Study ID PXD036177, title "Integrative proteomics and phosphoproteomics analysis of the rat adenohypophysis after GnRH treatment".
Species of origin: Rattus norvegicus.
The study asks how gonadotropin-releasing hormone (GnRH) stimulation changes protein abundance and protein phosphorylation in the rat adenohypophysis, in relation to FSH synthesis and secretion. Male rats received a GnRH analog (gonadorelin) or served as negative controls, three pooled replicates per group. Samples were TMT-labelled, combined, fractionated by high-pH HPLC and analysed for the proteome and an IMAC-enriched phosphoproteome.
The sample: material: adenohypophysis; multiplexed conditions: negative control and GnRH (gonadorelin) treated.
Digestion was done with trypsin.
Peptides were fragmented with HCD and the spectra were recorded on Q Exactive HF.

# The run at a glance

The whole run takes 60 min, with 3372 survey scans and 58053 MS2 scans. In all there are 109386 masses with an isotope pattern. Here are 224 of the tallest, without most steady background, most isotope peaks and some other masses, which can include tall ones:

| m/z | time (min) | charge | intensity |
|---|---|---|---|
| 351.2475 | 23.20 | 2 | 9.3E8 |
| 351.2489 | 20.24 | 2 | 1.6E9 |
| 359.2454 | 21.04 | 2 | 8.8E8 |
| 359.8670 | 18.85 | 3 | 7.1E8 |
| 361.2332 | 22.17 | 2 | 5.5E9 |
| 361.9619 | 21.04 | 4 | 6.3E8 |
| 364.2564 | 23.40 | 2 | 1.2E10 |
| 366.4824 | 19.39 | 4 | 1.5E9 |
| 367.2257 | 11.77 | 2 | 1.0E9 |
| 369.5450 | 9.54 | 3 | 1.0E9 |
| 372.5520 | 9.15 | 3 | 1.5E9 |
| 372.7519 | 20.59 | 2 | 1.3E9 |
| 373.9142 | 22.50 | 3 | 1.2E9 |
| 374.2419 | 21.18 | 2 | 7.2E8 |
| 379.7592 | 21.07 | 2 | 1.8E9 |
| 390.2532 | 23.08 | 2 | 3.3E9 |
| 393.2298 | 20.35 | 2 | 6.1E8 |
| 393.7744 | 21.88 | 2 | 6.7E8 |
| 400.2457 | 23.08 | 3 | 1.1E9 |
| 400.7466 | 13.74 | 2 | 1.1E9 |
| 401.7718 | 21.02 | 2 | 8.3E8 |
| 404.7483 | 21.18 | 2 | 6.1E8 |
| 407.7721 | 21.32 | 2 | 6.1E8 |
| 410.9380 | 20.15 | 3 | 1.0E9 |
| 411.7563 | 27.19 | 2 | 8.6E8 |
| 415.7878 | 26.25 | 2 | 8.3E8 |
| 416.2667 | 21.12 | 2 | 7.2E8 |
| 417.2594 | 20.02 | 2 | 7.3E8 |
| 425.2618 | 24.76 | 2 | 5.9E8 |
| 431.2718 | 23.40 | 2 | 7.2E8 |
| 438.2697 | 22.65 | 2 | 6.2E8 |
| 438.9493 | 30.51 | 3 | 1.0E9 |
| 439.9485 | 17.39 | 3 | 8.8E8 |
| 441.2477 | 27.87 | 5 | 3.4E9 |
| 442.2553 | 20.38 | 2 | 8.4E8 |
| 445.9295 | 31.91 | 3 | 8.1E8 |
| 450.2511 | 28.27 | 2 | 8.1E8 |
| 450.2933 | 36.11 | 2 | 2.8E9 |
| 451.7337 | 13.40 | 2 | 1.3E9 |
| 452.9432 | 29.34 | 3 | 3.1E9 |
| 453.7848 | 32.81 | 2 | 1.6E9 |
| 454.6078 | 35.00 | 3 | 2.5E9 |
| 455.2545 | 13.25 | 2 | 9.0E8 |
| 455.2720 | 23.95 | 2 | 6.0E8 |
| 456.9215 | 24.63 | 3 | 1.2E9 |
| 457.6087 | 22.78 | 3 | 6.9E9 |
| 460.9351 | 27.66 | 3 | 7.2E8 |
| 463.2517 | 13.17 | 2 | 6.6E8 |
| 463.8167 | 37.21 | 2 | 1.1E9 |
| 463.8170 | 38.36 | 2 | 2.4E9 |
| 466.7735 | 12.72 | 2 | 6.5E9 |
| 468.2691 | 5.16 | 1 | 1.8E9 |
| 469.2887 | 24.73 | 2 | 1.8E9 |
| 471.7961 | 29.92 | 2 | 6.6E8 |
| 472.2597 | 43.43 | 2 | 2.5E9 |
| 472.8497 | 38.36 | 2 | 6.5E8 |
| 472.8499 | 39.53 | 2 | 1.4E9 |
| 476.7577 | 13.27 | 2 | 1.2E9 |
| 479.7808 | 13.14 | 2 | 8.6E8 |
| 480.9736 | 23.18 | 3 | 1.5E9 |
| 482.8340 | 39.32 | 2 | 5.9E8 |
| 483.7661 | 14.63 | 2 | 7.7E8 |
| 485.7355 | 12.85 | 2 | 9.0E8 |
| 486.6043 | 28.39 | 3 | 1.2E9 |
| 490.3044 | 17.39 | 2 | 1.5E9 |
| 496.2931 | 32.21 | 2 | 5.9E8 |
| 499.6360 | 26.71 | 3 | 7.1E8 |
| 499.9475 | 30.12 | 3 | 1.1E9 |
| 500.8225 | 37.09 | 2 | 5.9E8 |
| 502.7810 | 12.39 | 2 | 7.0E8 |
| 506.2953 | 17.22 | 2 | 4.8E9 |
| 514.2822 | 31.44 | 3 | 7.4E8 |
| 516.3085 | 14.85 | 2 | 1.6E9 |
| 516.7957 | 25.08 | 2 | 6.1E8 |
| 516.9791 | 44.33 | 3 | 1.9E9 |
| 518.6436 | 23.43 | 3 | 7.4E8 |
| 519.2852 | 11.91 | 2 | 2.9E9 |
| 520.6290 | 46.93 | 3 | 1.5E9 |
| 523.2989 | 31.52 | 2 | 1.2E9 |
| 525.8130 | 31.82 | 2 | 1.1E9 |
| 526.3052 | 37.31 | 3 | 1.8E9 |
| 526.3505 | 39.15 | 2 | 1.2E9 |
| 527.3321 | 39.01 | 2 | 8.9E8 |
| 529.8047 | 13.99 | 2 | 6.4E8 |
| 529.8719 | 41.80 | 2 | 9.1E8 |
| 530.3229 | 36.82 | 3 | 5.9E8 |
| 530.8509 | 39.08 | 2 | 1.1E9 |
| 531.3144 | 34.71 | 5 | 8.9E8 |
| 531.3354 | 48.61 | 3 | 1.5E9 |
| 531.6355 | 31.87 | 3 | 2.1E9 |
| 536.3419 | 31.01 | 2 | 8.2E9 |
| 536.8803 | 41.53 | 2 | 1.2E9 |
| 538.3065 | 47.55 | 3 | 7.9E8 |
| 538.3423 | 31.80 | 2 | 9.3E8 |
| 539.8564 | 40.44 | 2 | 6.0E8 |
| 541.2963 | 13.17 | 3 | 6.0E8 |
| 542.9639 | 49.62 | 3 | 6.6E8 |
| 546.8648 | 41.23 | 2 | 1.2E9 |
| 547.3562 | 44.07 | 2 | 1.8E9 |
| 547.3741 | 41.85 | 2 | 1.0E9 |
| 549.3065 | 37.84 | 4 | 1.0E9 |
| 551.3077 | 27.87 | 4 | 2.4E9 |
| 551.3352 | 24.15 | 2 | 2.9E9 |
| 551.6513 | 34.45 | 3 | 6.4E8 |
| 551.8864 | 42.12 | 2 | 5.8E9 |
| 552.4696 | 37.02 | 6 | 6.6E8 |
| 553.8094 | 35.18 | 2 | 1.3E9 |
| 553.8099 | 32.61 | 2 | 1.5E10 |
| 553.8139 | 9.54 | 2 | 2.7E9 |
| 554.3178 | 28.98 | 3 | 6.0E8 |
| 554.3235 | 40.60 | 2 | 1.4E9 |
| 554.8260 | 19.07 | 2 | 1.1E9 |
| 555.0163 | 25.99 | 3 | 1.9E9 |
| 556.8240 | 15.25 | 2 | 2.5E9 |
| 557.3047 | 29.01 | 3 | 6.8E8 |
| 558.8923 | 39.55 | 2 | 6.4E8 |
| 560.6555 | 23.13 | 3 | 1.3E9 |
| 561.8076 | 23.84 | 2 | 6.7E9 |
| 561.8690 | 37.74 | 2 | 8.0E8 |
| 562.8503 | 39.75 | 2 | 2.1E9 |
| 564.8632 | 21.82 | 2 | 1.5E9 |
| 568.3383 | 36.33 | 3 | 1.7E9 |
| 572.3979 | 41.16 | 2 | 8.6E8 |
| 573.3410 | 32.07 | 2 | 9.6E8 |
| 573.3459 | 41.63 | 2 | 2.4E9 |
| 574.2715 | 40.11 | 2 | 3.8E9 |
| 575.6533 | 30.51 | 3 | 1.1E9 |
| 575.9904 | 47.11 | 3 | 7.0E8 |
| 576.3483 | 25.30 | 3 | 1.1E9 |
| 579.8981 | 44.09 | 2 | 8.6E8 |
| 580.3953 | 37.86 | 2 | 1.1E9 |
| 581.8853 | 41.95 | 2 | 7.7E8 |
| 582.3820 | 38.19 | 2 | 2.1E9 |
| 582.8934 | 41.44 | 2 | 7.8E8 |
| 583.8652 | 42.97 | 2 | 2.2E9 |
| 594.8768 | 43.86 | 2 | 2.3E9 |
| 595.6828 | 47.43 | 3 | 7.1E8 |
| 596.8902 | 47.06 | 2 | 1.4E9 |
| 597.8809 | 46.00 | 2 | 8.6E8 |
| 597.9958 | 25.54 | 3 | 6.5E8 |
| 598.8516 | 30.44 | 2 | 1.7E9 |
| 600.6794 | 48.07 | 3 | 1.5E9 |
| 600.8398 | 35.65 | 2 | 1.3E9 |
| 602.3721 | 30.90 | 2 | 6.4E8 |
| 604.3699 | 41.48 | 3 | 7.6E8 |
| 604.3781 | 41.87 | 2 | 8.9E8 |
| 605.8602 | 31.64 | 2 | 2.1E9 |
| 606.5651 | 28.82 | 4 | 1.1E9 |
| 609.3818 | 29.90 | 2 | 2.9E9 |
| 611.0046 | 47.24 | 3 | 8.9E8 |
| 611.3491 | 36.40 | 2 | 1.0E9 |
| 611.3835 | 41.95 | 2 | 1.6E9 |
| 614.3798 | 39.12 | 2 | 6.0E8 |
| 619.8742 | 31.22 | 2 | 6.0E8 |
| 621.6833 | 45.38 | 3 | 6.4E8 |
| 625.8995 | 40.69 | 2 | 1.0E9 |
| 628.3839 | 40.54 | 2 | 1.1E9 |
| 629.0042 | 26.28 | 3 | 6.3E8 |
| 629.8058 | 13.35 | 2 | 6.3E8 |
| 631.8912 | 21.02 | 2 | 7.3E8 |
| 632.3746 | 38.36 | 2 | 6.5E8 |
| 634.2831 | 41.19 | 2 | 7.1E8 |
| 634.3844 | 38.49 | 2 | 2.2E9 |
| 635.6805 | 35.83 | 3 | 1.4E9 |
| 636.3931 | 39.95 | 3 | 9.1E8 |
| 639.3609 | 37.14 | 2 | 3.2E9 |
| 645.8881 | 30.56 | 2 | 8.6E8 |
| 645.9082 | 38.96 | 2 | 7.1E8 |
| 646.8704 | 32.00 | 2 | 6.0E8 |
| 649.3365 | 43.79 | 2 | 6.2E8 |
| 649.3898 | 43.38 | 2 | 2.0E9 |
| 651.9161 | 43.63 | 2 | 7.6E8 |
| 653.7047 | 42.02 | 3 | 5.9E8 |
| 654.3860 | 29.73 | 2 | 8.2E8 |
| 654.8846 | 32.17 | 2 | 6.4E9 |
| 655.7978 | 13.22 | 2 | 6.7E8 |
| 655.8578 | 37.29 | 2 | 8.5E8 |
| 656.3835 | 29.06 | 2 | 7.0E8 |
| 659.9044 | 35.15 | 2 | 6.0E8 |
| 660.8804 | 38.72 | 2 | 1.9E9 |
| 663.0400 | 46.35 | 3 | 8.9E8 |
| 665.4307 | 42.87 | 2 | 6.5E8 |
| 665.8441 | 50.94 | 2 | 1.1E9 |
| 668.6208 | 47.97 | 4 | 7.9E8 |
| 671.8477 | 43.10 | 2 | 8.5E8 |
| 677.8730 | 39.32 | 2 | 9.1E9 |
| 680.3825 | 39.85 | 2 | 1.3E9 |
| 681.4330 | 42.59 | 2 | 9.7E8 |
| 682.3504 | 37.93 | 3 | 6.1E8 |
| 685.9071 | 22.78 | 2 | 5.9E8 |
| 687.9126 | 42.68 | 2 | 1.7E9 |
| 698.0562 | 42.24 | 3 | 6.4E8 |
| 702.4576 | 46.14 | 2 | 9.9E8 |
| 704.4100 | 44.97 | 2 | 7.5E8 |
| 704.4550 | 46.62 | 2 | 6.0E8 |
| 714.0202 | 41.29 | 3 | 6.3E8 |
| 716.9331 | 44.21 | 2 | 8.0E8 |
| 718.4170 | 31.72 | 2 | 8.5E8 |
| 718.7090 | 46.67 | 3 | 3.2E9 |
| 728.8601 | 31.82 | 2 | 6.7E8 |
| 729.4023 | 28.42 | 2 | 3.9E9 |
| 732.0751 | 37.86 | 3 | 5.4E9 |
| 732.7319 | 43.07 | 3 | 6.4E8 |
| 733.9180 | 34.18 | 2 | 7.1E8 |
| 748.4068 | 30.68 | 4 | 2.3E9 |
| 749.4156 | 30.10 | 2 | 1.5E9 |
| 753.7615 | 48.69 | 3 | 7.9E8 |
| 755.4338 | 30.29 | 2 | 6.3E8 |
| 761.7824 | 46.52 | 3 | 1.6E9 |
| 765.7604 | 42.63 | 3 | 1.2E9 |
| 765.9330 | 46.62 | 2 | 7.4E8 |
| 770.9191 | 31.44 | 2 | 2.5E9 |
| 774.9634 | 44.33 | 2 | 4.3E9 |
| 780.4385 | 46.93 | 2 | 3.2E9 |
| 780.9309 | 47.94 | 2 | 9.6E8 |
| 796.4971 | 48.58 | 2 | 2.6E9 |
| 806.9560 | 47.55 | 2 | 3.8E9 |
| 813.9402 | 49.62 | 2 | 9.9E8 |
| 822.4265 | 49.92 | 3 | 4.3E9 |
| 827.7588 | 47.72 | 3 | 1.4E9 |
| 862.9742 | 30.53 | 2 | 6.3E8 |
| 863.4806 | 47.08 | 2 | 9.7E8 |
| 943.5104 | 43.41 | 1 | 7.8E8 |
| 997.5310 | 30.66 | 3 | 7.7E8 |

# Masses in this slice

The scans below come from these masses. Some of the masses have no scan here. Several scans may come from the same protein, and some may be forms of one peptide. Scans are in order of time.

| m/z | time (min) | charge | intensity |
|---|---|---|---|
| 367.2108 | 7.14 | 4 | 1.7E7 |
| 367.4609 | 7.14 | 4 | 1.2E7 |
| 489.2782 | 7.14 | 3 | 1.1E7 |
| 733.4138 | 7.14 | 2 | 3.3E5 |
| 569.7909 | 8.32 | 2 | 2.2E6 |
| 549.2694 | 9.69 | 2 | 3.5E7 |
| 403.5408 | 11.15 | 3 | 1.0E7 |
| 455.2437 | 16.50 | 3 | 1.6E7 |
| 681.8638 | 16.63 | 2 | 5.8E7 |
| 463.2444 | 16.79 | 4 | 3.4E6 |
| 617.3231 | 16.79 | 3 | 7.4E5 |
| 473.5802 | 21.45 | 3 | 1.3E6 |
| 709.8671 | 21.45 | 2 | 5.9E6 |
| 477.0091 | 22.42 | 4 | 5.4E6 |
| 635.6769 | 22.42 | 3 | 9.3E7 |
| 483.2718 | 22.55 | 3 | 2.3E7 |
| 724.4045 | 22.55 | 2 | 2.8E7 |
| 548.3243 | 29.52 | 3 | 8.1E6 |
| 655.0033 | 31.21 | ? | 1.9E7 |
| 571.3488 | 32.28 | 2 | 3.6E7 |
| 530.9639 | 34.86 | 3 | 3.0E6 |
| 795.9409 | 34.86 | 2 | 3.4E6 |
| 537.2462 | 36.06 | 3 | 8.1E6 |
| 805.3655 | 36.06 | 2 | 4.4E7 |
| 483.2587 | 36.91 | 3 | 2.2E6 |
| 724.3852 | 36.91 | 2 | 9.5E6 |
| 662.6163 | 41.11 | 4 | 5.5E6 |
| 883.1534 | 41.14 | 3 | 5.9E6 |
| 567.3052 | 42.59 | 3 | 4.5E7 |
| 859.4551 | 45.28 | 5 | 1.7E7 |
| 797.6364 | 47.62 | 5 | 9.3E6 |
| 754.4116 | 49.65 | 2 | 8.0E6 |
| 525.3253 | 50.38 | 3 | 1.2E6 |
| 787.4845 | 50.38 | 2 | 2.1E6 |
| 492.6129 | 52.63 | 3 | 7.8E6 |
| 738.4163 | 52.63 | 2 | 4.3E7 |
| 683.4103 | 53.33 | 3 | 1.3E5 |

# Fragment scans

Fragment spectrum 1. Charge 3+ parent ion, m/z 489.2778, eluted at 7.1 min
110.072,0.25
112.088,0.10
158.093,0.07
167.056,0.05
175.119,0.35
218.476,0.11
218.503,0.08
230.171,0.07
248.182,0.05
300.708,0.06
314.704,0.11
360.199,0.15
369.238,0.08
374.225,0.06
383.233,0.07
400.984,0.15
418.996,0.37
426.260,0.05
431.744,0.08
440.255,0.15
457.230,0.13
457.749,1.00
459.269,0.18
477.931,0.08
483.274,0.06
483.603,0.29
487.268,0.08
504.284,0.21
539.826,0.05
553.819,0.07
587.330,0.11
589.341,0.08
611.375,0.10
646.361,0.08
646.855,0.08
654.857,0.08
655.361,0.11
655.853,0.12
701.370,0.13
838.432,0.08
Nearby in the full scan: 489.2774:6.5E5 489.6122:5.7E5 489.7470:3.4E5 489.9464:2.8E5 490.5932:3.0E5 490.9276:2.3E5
Proposed peptides: {"[+229.1629]-RIEHNQVANR": "99%"}
Explained peaks: immonium H (110.072), immonium R-NH3 (112.088), y1-NH3 (158.093), y1 (175.119), whole tag (230.171), b3^2+ (314.704), y3 (360.199), b4-H2O^2+ (374.225), b4^2+ (383.233), b5-NH3^2+ (431.744), b5^2+ (440.255), y4 (459.269), precursor-H2O^3+ (483.274), precursor-NH3^3+ (483.603), b6^2+ (504.284), b7^2+ (553.819), y5 (587.330), b8^2+ (589.341), b3-NH3 (611.375), b9^2+ (646.361), y6 (701.370), y7 (838.432)

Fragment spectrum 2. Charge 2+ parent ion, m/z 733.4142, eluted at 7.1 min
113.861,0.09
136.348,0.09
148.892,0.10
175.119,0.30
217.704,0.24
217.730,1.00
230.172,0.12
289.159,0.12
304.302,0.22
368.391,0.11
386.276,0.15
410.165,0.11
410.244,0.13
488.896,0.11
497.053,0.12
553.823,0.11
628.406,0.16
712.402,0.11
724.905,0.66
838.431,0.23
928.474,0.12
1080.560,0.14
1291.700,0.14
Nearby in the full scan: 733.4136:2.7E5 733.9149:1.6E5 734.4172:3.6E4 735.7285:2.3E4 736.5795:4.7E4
Same neutral mass as scan 1, in a different charge state and at about the same time. Recurring here: that scan's b7^2+, y1 and y7.
Proposed peptides: {"[+229.1629]-RIEHNQVANR": "98%"}
Explained peaks: y1 (175.119), whole tag (230.172), y2 (289.159), b1 (386.276), b7^2+ (553.823), b3 (628.406), precursor-NH3^2+ (724.905), y7 (838.431), y9 (1080.560), b9 (1291.700)

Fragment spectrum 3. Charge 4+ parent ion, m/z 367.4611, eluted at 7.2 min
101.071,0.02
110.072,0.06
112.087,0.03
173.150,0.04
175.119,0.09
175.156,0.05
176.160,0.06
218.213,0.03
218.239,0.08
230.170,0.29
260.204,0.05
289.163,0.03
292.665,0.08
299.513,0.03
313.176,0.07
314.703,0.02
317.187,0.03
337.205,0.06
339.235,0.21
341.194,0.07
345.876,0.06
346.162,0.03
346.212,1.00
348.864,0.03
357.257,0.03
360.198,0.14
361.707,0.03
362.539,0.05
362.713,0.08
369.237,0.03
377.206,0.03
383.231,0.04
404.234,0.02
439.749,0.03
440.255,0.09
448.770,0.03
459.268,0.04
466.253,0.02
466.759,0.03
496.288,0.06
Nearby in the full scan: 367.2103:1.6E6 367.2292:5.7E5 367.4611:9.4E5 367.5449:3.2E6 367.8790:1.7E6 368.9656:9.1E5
Proposed peptides: {"[+229.1629]-RIEHNQVANR as its M+1 isotope": "99%"}
Explained peaks: immonium Q (101.071), immonium H (110.072), immonium R-NH3 (112.087), y1 (175.119), whole tag (230.170), y2 (289.163), b3^2+ (314.703), y3 (360.198), precursor-H2O^4+ (362.713), b4^2+ (383.231), b5^2+ (440.255), y4 (459.268)

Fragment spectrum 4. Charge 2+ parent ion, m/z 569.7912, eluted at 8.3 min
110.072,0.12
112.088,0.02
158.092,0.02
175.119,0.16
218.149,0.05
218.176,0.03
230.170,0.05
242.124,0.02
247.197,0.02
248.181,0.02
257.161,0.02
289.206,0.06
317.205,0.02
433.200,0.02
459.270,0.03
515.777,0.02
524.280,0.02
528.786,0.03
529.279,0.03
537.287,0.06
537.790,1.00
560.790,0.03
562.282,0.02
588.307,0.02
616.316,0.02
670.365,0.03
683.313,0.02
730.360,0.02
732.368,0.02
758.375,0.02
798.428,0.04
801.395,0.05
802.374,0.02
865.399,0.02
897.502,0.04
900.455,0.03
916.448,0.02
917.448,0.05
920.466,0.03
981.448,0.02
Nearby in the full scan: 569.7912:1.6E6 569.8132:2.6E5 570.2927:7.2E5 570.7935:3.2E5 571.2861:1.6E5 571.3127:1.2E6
Proposed peptides: {"[+229.1629]-SM[+15.9949]SENAVR": "99%"}
Explained peaks: immonium R-NH3 (112.088), y1-NH3 (158.092), y1 (175.119), whole tag (230.170), y2-NH3 (257.161), a1 (289.206), b1 (317.205), y4 (459.270), precursor-CH4SO^2+ (537.790), precursor-H2O^2+ (560.790), y5 (588.307), b4-CH4SO (616.316), b5-CH4SO (730.360), b6-CH4SO (801.395), b6 (865.399)

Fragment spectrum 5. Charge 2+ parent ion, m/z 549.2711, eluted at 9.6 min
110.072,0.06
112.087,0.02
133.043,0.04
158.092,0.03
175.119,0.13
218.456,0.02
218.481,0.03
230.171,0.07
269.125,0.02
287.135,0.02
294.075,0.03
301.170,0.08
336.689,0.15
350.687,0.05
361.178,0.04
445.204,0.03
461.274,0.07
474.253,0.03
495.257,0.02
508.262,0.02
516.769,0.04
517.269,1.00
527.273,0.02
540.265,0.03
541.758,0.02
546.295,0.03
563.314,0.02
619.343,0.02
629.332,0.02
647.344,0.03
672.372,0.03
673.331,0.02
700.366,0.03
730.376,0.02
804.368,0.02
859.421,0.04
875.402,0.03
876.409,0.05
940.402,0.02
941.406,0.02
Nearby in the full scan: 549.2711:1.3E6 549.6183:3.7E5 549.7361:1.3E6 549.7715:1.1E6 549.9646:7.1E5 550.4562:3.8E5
Proposed peptides: {"[+229.1629]-MGQTM[+15.9949]ER": "90%"}
Explained peaks: immonium R-NH3 (112.087), y1-NH3 (158.092), y1 (175.119), whole tag (230.171), y2-NH3 (287.135), precursor-CH4SO^2+ (517.269), precursor-H2O^2+ (540.265), b3 (546.295), a4 (619.343), b4-H2O (629.332), b4 (647.344), b5-CH4SO (730.376), b6-CH4SO (859.421)

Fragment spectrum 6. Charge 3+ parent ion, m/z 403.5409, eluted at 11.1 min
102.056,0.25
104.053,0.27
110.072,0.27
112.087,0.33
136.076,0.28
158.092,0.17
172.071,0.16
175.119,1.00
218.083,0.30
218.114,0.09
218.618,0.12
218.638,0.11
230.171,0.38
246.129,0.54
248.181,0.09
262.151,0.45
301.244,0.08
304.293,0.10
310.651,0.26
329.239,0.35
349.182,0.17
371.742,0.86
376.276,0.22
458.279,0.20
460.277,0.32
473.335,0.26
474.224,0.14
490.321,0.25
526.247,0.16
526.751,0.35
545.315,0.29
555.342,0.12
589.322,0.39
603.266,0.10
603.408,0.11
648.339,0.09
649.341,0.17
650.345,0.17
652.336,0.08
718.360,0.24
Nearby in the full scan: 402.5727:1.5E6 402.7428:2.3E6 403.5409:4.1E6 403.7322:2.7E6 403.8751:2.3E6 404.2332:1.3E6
Proposed peptides: {"[+229.1629]-VMEEC[+57.0215]RR": "98%"}
Explained peaks: immonium E (102.056), immonium M (104.053), immonium R-NH3 (112.087), y1-NH3 (158.092), y1 (175.119), whole tag (230.171), y3^2+ (246.129), a1 (301.244), y4^2+ (310.651), b1 (329.239), b2 (460.277), y3-NH3 (474.224), b3 (589.322), y4-NH3 (603.266), b4 (718.360)

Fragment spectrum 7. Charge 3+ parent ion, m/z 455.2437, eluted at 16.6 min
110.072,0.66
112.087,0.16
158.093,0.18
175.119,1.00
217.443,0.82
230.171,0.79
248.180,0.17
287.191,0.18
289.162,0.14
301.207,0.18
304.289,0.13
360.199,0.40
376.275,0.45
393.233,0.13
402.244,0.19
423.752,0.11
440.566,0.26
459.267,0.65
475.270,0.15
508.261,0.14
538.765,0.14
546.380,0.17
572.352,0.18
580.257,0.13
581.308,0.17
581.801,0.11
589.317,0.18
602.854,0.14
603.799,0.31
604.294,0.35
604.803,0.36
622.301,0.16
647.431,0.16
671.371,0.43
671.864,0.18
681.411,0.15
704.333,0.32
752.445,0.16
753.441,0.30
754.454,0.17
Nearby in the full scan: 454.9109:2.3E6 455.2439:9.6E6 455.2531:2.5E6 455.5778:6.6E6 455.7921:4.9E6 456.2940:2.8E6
Proposed peptides: {"[+229.1629]-ASSNDSLVANR as its M+1 isotope": "90%"}
Explained peaks: immonium R-NH3 (112.087), y1-NH3 (158.093), y1 (175.119), whole tag (230.171), y2 (289.162), b1 (301.207), y3 (360.199), y4 (459.267), b3 (475.270), y5 (572.352), b4 (589.317)

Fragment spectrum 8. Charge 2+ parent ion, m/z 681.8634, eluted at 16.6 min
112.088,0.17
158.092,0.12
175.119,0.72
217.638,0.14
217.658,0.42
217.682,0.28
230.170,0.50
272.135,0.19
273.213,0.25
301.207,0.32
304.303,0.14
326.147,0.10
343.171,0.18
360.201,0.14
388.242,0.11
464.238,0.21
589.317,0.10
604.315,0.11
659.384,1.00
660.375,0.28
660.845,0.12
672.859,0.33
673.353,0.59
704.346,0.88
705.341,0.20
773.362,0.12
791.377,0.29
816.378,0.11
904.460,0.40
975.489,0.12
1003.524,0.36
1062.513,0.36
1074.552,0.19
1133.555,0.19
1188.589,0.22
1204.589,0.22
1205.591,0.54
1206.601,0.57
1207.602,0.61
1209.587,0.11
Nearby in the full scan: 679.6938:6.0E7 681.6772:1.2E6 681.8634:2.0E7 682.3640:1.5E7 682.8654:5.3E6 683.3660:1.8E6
Proposed peptides: {"[+229.1629]-ASSNDSLVANR": "99%"}
Explained peaks: immonium R-NH3 (112.088), y1-NH3 (158.092), y1 (175.119), whole tag (230.170), y2-NH3 (272.135), a1 (273.213), b1 (301.207), y3-NH3 (343.171), y3 (360.201), b2 (388.242), b4 (589.317), y6 (659.384), precursor-H2O^2+ (672.859), precursor-NH3^2+ (673.353), b5 (704.346), b6-H2O (773.362), b6 (791.377), b7 (904.460), y9 (975.489), b8 (1003.524), y10 (1062.513), b9 (1074.552), b10 (1188.589)

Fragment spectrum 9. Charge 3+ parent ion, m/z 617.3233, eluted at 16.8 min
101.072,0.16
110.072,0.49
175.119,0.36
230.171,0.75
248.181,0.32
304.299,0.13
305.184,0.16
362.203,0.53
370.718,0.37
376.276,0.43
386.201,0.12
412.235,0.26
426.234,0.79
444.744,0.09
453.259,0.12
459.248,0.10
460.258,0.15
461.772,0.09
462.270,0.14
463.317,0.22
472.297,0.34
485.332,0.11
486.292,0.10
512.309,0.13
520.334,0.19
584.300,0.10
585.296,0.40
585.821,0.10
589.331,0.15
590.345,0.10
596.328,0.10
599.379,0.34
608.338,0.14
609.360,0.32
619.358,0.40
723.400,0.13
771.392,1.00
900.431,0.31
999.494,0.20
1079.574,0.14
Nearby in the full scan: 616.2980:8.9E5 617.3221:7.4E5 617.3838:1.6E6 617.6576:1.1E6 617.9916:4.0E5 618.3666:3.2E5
Proposed peptides: {"[+229.1629]-IEHNQVEPSQHFR": "99%"}
Explained peaks: immonium Q (101.072), immonium H (110.072), y1 (175.119), whole tag (230.171), b3^2+ (305.184), b4^2+ (362.203), y6^2+ (386.201), b5^2+ (426.234), y3 (459.248), b2 (472.297), b3 (609.360), b4 (723.400), y6 (771.392), y7 (900.431), y8 (999.494), b7 (1079.574)

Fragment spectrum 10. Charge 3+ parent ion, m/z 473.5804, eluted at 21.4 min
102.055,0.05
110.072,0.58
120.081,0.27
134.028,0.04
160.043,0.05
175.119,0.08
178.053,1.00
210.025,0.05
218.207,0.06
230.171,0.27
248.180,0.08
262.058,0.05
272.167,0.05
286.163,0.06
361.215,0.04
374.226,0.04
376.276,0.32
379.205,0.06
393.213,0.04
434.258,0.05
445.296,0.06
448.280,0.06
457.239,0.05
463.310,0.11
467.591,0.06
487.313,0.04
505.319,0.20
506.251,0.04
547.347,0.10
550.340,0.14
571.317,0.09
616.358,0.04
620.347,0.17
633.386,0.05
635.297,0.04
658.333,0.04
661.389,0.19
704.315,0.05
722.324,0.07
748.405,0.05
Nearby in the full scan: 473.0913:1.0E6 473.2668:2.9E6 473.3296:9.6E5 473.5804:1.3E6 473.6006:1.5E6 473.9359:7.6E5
Proposed peptides: {"[+229.1629]-M[+15.9949]EESFSSK[+229.1629]": "99%"}
Explained peaks: immonium E (102.055), immonium F (120.081), whole tag (230.171), y1 (376.276), y2-H2O (445.296), y6^2+ (457.239), y2 (463.310), b2 (506.251), y3 (550.340), b3 (635.297), b4-H2O (704.315), b4 (722.324)

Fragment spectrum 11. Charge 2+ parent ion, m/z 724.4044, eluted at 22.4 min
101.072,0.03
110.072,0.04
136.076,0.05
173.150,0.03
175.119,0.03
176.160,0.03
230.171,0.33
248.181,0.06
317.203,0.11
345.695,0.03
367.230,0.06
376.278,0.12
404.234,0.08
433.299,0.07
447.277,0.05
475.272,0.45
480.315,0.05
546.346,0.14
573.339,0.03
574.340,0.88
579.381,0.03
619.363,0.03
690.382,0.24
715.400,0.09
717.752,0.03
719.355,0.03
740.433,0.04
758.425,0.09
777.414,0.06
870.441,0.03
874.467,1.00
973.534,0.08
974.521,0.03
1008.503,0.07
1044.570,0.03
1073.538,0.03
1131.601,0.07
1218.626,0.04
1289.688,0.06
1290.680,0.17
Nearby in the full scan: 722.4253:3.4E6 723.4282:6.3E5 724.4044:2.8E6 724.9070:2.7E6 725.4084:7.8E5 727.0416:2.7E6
Proposed peptides: {"[+229.1629]-SSAVPSPC[+57.0215]GK[+229.1629]": "99%"}
Explained peaks: whole tag (230.171), b1 (317.203), y1 (376.278), b2 (404.234), y2 (433.299), a3 (447.277), b3 (475.272), a4 (546.346), b4 (574.340), y4 (690.382), precursor-H2O^2+ (715.400), b6 (758.425), y5 (777.414), y6 (874.467), y7 (973.534), y8 (1044.570), y9 (1131.601)

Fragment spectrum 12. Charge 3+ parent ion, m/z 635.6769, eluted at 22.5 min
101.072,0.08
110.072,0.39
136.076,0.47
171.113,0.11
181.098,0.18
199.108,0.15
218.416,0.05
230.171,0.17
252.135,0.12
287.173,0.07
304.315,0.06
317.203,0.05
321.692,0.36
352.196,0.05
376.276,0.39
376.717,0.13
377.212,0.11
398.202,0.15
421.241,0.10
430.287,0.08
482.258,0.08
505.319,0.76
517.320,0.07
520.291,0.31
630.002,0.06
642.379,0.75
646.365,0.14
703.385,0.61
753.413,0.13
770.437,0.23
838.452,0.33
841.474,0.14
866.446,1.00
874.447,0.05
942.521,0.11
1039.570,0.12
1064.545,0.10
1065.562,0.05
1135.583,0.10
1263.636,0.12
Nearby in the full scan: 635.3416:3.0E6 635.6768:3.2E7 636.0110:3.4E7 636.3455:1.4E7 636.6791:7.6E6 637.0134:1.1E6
Proposed peptides: {"[+229.1629]-SLSEGYPTAQHEK[+229.1629]": "99%"}
Explained peaks: immonium Q (101.072), immonium H (110.072), immonium Y (136.076), PT-CO internal (171.113), PT-H2O internal (181.098), PT internal (199.108), whole tag (230.171), b1 (317.203), y3^2+ (321.692), y1 (376.276), y4-H2O^2+ (376.717), y4-NH3^2+ (377.212), PTAQ internal (398.202), y5^2+ (421.241), b2 (430.287), y2 (505.319), b3 (517.320), y7^2+ (520.291), precursor-NH3^3+ (630.002), y3 (642.379), b4 (646.365), b5 (703.385), y4-NH3 (753.413), y4 (770.437), a6 (838.452), y5 (841.474), b6 (866.446), y6 (942.521), y7 (1039.570), b8 (1064.545), b9 (1135.583), b10 (1263.636)

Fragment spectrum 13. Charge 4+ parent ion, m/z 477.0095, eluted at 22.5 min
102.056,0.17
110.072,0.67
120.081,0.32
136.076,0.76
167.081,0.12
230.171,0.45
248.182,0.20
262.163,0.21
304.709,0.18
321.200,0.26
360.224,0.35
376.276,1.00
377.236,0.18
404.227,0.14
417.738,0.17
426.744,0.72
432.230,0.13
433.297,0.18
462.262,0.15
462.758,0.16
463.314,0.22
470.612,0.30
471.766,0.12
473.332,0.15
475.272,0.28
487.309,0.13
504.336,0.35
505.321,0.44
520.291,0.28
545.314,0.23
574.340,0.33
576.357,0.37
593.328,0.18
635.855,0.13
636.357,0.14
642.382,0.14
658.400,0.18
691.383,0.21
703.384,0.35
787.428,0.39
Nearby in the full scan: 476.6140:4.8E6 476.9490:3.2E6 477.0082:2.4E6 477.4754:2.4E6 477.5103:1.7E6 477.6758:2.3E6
Same neutral mass as scan 12, in a different charge state and at about the same time. Shared peaks include that scan's b5, y1, y2, y3 and y7^2+.
Proposed peptides: {"[+229.1629]-SLSEGYPTAQHEK[+229.1629]": "99%"}
Explained peaks: immonium E (102.056), immonium H (110.072), immonium Y (136.076), whole tag (230.171), y1 (376.276), y6-H2O^2+ (462.758), y6^2+ (471.766), y2-H2O (487.309), y2 (505.321), y7^2+ (520.291), y3 (642.382), b5 (703.384)

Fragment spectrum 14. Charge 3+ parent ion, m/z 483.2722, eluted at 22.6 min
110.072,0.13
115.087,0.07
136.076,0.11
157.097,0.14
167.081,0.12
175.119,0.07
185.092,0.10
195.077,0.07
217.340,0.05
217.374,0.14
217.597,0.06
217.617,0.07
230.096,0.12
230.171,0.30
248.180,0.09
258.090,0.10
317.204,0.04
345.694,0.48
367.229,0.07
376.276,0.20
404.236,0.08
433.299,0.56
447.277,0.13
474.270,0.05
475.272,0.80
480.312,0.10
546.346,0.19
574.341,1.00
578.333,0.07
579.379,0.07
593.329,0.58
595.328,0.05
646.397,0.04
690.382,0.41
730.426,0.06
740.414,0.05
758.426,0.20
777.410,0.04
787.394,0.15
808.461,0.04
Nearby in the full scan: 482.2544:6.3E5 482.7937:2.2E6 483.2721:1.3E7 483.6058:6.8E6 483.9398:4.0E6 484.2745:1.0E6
Same neutral mass as scan 11, in a different charge state and at about the same time. Recurring here: that scan's b2, b3, b4, b6, y1, y2, y4 and y5.
Proposed peptides: {"[+229.1629]-SSAVPSPC[+57.0215]GK[+229.1629]": "99%"}
Explained peaks: PS-CO internal (157.097), PS-H2O internal (167.081), PS internal (185.092), PC[+57.0215]-CO internal (230.096), whole tag (230.171), PC[+57.0215] internal (258.090), b1 (317.204), y4^2+ (345.694), y1 (376.276), b2 (404.236), y2 (433.299), a3 (447.277), b3 (475.272), a4 (546.346), b4 (574.341), y3 (593.329), y4 (690.382), a6 (730.426), b6-H2O (740.414), b6 (758.426), y5 (777.410)

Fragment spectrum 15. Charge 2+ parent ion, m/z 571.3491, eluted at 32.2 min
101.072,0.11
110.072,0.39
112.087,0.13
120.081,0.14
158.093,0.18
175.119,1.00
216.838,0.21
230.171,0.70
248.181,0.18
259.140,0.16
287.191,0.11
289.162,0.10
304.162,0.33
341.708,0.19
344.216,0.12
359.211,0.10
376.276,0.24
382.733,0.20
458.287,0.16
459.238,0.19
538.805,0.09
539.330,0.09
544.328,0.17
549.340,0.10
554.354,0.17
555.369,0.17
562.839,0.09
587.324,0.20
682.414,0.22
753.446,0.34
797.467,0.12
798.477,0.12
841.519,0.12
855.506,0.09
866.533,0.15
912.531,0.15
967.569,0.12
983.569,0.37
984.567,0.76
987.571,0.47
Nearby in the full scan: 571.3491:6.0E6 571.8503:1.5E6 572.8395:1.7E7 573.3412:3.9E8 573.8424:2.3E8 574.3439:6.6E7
Proposed peptides: {"[+229.1629]-GGPLQALTR": "99%"}
Explained peaks: immonium Q (101.072), immonium R-NH3 (112.087), y1-NH3 (158.093), y1 (175.119), whole tag (230.171), y2-NH3 (259.140), b1 (287.191), b2 (344.216), b4 (554.354), precursor-NH3^2+ (562.839), b5 (682.414), b6 (753.446), y7 (798.477), y8 (855.506), b7 (866.533), b8 (967.569)

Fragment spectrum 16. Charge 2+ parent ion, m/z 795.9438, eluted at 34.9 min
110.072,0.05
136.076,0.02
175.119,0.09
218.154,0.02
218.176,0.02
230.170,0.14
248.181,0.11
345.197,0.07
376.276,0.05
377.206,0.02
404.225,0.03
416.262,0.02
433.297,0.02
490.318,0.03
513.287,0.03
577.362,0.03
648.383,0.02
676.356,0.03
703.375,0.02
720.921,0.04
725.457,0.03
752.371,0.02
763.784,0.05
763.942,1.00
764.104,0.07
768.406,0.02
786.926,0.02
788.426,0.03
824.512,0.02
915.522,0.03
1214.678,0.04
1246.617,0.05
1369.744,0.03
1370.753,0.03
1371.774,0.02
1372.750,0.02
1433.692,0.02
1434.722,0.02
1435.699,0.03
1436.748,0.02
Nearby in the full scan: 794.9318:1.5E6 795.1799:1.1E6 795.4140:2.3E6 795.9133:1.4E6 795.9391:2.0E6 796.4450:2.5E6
Proposed peptides: {"[+229.1629]-M[+15.9949]AEVLVTGEQLR": "90%"}
Explained peaks: y1 (175.119), whole tag (230.170), b1 (377.206), y3 (416.262), b3-CH4SO (513.287), b4 (676.356), y6 (703.375), precursor-CH4SO^2+ (763.942), precursor-H2O^2+ (786.926), b6-CH4SO (824.512), y8 (915.522), y11 (1214.678)

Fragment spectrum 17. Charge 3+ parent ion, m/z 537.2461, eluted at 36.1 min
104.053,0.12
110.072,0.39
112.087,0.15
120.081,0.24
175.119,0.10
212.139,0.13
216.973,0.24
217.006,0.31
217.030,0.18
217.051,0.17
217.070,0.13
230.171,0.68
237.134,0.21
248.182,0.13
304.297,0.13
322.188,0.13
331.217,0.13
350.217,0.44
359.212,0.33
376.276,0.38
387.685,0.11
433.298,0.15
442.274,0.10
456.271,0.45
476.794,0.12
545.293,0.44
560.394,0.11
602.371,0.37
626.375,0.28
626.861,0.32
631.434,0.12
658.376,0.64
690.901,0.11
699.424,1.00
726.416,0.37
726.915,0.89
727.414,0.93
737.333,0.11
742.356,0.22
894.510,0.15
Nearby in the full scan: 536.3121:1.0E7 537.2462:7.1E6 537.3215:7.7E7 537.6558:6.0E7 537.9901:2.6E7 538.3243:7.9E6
Proposed peptides: {"[+229.1629]-DM[+15.9949]SGTMGFSEFR": "85%", "[+229.1629]-DMSGTM[+15.9949]GFSEFR": "5%"}
Explained peaks (first sequence): immonium M (104.053), immonium R-NH3 (112.087), immonium F (120.081), y1 (175.119), whole tag (230.171), y2 (322.188), b5 (737.333), y6 (742.356)

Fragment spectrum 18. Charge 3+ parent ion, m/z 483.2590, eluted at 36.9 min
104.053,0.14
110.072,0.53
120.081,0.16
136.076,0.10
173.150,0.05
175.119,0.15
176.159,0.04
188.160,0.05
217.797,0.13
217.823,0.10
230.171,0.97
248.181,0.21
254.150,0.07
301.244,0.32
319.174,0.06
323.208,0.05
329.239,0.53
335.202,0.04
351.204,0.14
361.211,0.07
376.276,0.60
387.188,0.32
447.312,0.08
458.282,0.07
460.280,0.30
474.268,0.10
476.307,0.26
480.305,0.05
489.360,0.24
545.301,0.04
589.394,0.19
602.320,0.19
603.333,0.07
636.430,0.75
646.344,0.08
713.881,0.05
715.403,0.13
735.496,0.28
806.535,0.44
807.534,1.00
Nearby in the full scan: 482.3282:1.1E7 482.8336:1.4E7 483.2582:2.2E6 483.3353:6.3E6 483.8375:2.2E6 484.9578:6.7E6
Proposed peptides: {"[+229.1629]-MVPTGMGAGLER": "99%"}
Explained peaks: immonium M (104.053), y1 (175.119), whole tag (230.171), b1 (361.211), y8-NH3^2+ (387.188), b2 (460.280), y4 (474.268), y5 (545.301), y6 (602.320), b5 (715.403)

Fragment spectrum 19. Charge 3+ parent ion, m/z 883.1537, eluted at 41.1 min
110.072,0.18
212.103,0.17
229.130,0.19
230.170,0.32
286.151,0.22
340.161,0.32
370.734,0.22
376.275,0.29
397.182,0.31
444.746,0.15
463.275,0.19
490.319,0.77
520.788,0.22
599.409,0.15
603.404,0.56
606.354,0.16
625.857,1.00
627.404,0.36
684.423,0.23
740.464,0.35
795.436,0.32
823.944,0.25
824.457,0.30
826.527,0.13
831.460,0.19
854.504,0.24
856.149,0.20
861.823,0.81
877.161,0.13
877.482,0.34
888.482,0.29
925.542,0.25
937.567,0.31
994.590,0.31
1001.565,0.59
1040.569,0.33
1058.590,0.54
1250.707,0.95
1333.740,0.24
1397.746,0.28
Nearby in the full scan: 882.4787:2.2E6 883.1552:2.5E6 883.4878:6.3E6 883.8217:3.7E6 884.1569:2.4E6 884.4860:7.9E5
Proposed peptides: {"[+229.1629]-GLGGIGM[+15.9949]GLGPGGQPIDANHLNK[+229.1629]": "99%"}
Explained peaks: immonium H (110.072), GPG internal (212.103), whole tag (230.170), PGGQ internal (340.161), y4^2+ (370.734), y1 (376.275), y6^2+ (463.275), y2 (490.319), y7^2+ (520.788), a5 (599.409), y3 (603.404), y9^2+ (625.857), b5 (627.404), b6 (684.423), y4 (740.464), y13^2+ (795.436), y14^2+ (823.944), b7 (831.460), y5 (854.504), precursor-CH4SO^3+ (861.823), precursor-NH3^3+ (877.482), b8 (888.482), y6 (925.542), b9-CH4SO (937.567), b10-CH4SO (994.590), b9 (1001.565), y7 (1040.569), b10 (1058.590), y9 (1250.707), b14-CH4SO (1333.740), b14 (1397.746)

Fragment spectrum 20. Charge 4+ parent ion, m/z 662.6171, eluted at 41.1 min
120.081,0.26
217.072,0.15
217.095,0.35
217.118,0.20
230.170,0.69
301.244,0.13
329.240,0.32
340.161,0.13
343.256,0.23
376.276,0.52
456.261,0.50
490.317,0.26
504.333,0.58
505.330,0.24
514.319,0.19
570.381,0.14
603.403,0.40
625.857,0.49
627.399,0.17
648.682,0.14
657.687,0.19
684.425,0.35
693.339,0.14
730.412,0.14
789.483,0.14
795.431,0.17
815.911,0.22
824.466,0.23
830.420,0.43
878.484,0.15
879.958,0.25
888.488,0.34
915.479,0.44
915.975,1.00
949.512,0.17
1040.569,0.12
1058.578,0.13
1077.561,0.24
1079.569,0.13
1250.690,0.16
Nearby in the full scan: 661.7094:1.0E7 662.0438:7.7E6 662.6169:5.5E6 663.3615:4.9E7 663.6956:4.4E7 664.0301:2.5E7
Same neutral mass as scan 19, in a different charge state and at about the same time. Recurring here: scan 19's b8, b10, y1, y2, y3, y7, y9^2+ and y13^2+.
Proposed peptides: {"[+229.1629]-GLGGIGM[+15.9949]GLGPGGQPIDANHLNK[+229.1629]": "90%"}
Explained peaks: whole tag (230.170), PGGQ internal (340.161), y1 (376.276), y2 (490.317), b4 (514.319), y3 (603.403), y9^2+ (625.857), b5 (627.399), b6 (684.425), y13^2+ (795.431), b8 (888.488), y7 (1040.569), b10 (1058.578), b21^2+ (1079.569)

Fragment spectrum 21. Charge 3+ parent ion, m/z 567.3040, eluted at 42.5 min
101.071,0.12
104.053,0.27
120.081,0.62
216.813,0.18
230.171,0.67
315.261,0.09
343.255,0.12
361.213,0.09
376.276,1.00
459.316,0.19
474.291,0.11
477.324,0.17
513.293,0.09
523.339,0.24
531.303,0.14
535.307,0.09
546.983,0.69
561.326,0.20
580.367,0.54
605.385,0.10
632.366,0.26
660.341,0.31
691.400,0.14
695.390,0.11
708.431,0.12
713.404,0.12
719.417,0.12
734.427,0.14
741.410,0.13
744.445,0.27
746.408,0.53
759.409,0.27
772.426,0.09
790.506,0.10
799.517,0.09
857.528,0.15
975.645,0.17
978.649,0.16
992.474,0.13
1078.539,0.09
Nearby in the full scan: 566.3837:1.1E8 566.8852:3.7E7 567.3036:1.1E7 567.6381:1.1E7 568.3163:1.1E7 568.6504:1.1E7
Proposed peptides: {"[+229.1629]-MLSANMDQGFK[+229.1629]": "99%"}
Explained peaks: immonium Q (101.071), immonium M (104.053), immonium F (120.081), whole tag (230.171), b1 (361.213), y1 (376.276), b2 (474.291), y2 (523.339), b3 (561.326), y3 (580.367), b4 (632.366), y4-NH3 (691.400), y4 (708.431), b5 (746.408), b7 (992.474)

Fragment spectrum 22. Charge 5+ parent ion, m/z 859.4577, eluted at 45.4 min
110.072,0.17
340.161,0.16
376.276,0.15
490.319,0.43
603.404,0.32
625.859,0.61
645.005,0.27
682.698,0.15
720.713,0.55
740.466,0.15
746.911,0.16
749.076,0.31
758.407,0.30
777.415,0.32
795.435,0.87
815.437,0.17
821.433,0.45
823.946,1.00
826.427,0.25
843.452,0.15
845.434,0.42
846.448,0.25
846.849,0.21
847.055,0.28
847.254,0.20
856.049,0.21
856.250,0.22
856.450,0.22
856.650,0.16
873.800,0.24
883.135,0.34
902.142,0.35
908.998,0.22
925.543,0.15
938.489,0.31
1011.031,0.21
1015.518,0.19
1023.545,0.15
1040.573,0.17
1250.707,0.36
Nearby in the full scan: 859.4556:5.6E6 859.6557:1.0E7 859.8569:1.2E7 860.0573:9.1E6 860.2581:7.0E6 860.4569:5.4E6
Compared with scan 20, this peptide measures about 1645.81 Da heavier. Shared peaks include scan 20's y1, y2, y3, y7, y9^2+ and y13^2+.
Proposed peptides: {"[+229.1629]-GDFFPPERPQQLPHGLGGIGM[+15.9949]GLGPGGQPIDANHLNK[+229.1629]": "99%"}
Explained peaks: immonium H (110.072), PGGQ internal (340.161), y1 (376.276), y2 (490.319), y3 (603.404), y9^2+ (625.859), b15^3+ (645.005), b16^3+ (682.698), b18^3+ (720.713), y4 (740.466), y12^2+ (746.911), b19^3+ (758.407), b20^3+ (777.415), y13^2+ (795.435), y14-NH3^2+ (815.437), b12^2+ (821.433), y14^2+ (823.946), b21^3+ (826.427), b22^3+ (845.434), precursor-NH3^5+ (856.049), precursor-NH3^5+ M+1 (856.250), precursor-NH3^5+ M+2 (856.450), precursor-NH3^5+ M+3 (856.650), b23^3+ (883.135), b24^3+ (902.142), y16^2+ (908.998), y6 (925.543), b14^2+ (938.489), y18^2+ (1011.031), b16^2+ (1023.545), y7 (1040.573), y9 (1250.707)

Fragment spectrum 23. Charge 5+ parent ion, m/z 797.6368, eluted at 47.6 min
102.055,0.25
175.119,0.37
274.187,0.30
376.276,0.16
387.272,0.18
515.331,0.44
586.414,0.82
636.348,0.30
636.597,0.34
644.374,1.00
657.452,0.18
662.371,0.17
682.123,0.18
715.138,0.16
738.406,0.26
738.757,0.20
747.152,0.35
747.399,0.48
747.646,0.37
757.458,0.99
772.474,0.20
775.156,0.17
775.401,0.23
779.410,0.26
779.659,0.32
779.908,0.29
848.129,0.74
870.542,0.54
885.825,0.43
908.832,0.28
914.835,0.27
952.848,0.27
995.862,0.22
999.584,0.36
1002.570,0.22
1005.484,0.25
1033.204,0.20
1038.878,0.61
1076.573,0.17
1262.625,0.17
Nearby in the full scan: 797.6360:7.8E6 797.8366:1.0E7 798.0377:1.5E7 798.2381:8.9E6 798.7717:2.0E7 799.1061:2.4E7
Proposed peptides: {"[+229.1629]-TDK[+229.1629]PRPEDK[+229.1629]DDLDVTELSNEELLEQLVR": "99%"}
Explained peaks: immonium E (102.055), y1 (175.119), y2 (274.187), y3 (387.272), y4 (515.331), y5 (644.374), b11^3+ (662.371), b13^3+ (738.406), y6 (757.458), b16^3+ (848.129), y7 (870.542), b17^3+ (885.825), b18^3+ (914.835), b19^3+ (952.848), b20^3+ (995.862), y8 (999.584), b21^3+ (1038.878), b22^3+ (1076.573)

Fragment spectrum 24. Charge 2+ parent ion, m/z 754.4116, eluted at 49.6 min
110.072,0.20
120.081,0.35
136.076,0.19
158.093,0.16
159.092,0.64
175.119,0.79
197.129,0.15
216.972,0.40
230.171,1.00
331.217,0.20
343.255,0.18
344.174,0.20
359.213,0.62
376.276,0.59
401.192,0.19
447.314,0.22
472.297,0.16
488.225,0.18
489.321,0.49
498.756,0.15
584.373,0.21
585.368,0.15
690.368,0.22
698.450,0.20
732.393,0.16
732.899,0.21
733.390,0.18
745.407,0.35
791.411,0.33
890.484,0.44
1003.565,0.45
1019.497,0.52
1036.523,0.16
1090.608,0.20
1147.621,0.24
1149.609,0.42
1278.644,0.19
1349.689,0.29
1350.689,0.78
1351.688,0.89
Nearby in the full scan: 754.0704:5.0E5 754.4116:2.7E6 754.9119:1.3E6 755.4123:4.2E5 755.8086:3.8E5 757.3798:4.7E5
Proposed peptides: {"[+229.1629]-ELW[+31.9898]TVLSGWR": "90%"}
Explained peaks: y1-NH3 (158.093), immonium W (159.092), y1 (175.119), whole tag (230.171), a1 (331.217), y2-NH3 (344.174), b1 (359.213), y3-NH3 (401.192), b2 (472.297), y4-NH3 (488.225), b3 (690.368), precursor-H2O^2+ (745.407), b4 (791.411), b5 (890.484), b6 (1003.565), y8-NH3 (1019.497), y8 (1036.523), b7 (1090.608), b8 (1147.621), y9 (1149.609)

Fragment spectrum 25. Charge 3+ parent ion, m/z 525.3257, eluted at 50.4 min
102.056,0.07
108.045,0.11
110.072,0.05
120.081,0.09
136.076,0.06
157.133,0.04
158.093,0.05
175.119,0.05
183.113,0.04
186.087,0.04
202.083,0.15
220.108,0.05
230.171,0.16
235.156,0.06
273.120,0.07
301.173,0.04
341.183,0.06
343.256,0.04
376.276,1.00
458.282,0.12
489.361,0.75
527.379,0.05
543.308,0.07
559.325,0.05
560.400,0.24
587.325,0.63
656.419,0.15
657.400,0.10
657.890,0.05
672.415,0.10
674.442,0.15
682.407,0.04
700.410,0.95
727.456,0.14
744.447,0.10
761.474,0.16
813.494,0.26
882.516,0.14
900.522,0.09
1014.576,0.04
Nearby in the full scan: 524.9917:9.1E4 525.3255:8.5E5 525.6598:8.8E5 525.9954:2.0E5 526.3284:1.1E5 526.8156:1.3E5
Proposed peptides: {"[+229.1629]-IN[+0.9840]EILSNALK[+229.1629]": "99%"}
Explained peaks: immonium E (102.056), NA-CO internal (158.093), NA internal (186.087), SN internal (202.083), whole tag (230.171), SNA internal (273.120), b1 (343.256), y1 (376.276), b2 (458.282), y2 (489.361), a3 (559.325), y3 (560.400), b3 (587.325), a4 (672.415), y4 (674.442), b4 (700.410), y5-NH3 (744.447), y5 (761.474), b5 (813.494), b6-H2O (882.516), b6 (900.522), b7 (1014.576)

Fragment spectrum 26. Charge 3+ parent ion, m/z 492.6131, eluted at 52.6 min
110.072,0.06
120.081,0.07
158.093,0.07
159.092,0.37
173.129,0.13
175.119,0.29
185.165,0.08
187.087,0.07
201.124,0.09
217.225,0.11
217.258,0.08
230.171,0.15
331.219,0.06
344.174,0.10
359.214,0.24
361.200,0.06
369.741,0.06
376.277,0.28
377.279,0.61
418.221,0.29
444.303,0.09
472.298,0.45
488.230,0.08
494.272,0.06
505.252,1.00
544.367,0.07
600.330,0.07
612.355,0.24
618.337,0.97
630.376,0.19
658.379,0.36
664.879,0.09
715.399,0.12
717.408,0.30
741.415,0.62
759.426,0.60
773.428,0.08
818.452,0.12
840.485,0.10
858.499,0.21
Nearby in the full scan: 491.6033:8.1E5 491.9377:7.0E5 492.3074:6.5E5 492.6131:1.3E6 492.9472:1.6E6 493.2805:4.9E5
Relative to scan 24, the neutral mass is about 31.99 Da lighter. Shared peaks include scan 24's b1, b2 and y1. Shifted by that mass: scan 24's b3 to 658.379, b4 to 759.426, b5 to 858.499.
Proposed peptides: {"[+229.1629]-ELWTVLSGWR": "99%"}
Explained peaks: y1-NH3 (158.093), immonium W (159.092), TV-CO internal (173.129), y1 (175.119), TV internal (201.124), whole tag (230.171), a1 (331.219), y2-NH3 (344.174), b1 (359.214), y2 (361.200), y3 (418.221), a2 (444.303), b2 (472.298), y4-NH3 (488.230), y4 (505.252), y5-H2O (600.330), y5 (618.337), a3 (630.376), b3 (658.379), y6 (717.408), b4-H2O (741.415), b4 (759.426), y7 (818.452), b5-H2O (840.485), b5 (858.499)

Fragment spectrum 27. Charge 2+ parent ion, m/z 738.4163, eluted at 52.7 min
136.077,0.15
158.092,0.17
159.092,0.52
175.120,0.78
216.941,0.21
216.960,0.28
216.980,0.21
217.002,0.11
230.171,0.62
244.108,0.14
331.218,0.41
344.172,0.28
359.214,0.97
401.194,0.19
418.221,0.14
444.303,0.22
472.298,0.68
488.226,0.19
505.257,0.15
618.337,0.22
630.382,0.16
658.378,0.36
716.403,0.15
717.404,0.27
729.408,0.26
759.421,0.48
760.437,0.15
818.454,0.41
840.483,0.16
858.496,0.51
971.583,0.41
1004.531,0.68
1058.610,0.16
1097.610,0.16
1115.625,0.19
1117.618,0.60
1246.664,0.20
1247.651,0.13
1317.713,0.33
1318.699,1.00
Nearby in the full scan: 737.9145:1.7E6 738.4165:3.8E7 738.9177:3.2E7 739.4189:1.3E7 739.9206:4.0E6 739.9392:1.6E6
Same neutral mass as scan 26, at another charge and at about the same time. Shared peaks include scan 26's b4, b5, y1, y3, y4, y5, y6 and y7.
Proposed peptides: {"[+229.1629]-ELWTVLSGWR": "99%"}
Explained peaks: y1-NH3 (158.092), immonium W (159.092), y1 (175.120), whole tag (230.171), GW internal (244.108), a1 (331.218), y2-NH3 (344.172), b1 (359.214), y3-NH3 (401.194), y3 (418.221), a2 (444.303), b2 (472.298), y4-NH3 (488.226), y4 (505.257), y5 (618.337), a3 (630.382), b3 (658.378), y6 (717.404), precursor-H2O^2+ (729.408), b4 (759.421), y7 (818.454), b5-H2O (840.483), b5 (858.496), b6 (971.583), y8 (1004.531), b7 (1058.610), b8 (1115.625), y9 (1117.618)

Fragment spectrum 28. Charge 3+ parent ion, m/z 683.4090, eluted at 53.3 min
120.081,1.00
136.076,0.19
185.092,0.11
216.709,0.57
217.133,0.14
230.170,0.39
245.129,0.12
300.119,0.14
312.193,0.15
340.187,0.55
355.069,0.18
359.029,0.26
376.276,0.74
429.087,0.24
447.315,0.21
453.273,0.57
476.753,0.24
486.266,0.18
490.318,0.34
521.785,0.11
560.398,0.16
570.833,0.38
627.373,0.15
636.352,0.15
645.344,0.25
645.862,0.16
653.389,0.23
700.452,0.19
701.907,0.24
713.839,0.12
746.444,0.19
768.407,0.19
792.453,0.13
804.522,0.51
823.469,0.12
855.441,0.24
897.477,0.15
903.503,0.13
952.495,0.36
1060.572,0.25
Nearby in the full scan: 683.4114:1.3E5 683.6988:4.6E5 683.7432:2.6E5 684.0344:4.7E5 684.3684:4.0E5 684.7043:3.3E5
Proposed peptides: {"[+229.1629]-IISDTETAIAPFLAK[+229.1629]": "70%"}
Explained peaks: immonium F (120.081), whole tag (230.170), y1 (376.276), y2 (447.315), y3 (560.398), y5 (804.522), b8 (1060.572)

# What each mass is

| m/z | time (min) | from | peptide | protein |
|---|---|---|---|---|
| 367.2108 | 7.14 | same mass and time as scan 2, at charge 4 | [+229.1629]-RIEHNQVANR | a variant or close relative of Tmpo |
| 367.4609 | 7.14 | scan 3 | [+229.1629]-RIEHNQVANR as its M+1 isotope | a variant or close relative of Tmpo |
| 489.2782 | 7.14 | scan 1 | [+229.1629]-RIEHNQVANR | a variant or close relative of Tmpo |
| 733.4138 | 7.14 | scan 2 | [+229.1629]-RIEHNQVANR | a variant or close relative of Tmpo |
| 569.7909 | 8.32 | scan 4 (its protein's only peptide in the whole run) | [+229.1629]-SM[+15.9949]SENAVR | Mff (rests on one peptide) |
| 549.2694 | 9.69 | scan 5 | [+229.1629]-MGQTM[+15.9949]ER | Hnrnpm |
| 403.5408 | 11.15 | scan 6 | [+229.1629]-VMEEC[+57.0215]RR | Vapb |
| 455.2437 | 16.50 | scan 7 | [+229.1629]-ASSNDSLVANR as its M+1 isotope | Tmpo |
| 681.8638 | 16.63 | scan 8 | [+229.1629]-ASSNDSLVANR | Tmpo |
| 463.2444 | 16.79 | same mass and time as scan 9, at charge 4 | [+229.1629]-IEHNQVEPSQHFR | a variant or close relative of Tmpo |
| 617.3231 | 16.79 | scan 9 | [+229.1629]-IEHNQVEPSQHFR | a variant or close relative of Tmpo |
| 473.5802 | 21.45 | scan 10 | [+229.1629]-M[+15.9949]EESFSSK[+229.1629] | Tmpo |
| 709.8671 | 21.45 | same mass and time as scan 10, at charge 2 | [+229.1629]-M[+15.9949]EESFSSK[+229.1629] | Tmpo |
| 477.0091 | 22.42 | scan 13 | [+229.1629]-SLSEGYPTAQHEK[+229.1629] | Acadvl |
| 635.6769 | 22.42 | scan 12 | [+229.1629]-SLSEGYPTAQHEK[+229.1629] | Acadvl |
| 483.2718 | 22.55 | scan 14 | [+229.1629]-SSAVPSPC[+57.0215]GK[+229.1629] | Acadvl |
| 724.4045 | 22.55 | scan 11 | [+229.1629]-SSAVPSPC[+57.0215]GK[+229.1629] | Acadvl |
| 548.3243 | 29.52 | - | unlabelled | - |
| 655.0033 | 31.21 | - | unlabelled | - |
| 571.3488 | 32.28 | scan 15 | [+229.1629]-GGPLQALTR | Tmpo |
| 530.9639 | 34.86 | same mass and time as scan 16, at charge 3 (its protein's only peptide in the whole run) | [+229.1629]-M[+15.9949]AEVLVTGEQLR | Deptor (rests on one peptide) |
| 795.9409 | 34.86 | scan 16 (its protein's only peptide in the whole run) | [+229.1629]-M[+15.9949]AEVLVTGEQLR | Deptor (rests on one peptide) |
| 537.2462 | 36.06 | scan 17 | [+229.1629]-DM[+15.9949]SGTMGFSEFR (site uncertain) | Sri |
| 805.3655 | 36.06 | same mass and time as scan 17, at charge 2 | [+229.1629]-DM[+15.9949]SGTMGFSEFR (site uncertain) | Sri |
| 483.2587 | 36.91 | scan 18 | [+229.1629]-MVPTGMGAGLER | Hnrnpm |
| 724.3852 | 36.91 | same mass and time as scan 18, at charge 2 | [+229.1629]-MVPTGMGAGLER | Hnrnpm |
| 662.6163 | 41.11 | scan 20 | [+229.1629]-GLGGIGM[+15.9949]GLGPGGQPIDANHLNK[+229.1629] | Hnrnpm |
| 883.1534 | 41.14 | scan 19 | [+229.1629]-GLGGIGM[+15.9949]GLGPGGQPIDANHLNK[+229.1629] | Hnrnpm |
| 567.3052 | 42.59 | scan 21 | [+229.1629]-MLSANMDQGFK[+229.1629] | Acadvl |
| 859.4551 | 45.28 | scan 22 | [+229.1629]-GDFFPPERPQQLPHGLGGIGM[+15.9949]GLGPGGQPIDANHLNK[+229.1629] | Hnrnpm |
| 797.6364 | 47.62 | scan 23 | [+229.1629]-TDK[+229.1629]PRPEDK[+229.1629]DDLDVTELSNEELLEQLVR | Tmpo |
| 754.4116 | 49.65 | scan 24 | [+229.1629]-ELW[+31.9898]TVLSGWR | Sri |
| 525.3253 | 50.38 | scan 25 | [+229.1629]-IN[+0.9840]EILSNALK[+229.1629] | Hnrnpm |
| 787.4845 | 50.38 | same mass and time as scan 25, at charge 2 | [+229.1629]-IN[+0.9840]EILSNALK[+229.1629] | Hnrnpm |
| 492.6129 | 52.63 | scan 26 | [+229.1629]-ELWTVLSGWR | Sri |
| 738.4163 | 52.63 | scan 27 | [+229.1629]-ELWTVLSGWR | Sri |
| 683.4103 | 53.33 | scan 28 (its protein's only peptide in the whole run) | [+229.1629]-IISDTETAIAPFLAK[+229.1629] (uncertain) | Serpina3n, if the peptide is right (rests on one peptide) |

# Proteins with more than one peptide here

- Scans 1, 2, 3, 7, 8, 9, 10, 15 and 23: 6 peptides of Lamina-associated polypeptide 2, isoform beta (Tmpo, Q62733) or of its close relatives.
- Scans 5, 18, 19, 20, 22 and 25: 5 peptides of Heterogeneous nuclear ribonucleoprotein M (Hnrnpm, Q62826). These scans cover residues 246-282, 332-341, 432-438 and 492-503 of its 690 residues.
- Scans 11, 12, 13, 14 and 21: 3 peptides of Very long-chain specific acyl-CoA dehydrogenase, mitochondrial (Acadvl, P45953). These scans cover residues 230-239, 399-409 and 588-600 of its 655 residues.
- Scans 17, 24, 26 and 27: 2 peptides of Sorcin (Sri, A0ABK0LNI2). These scans cover residues 125-146 of its 235 residues.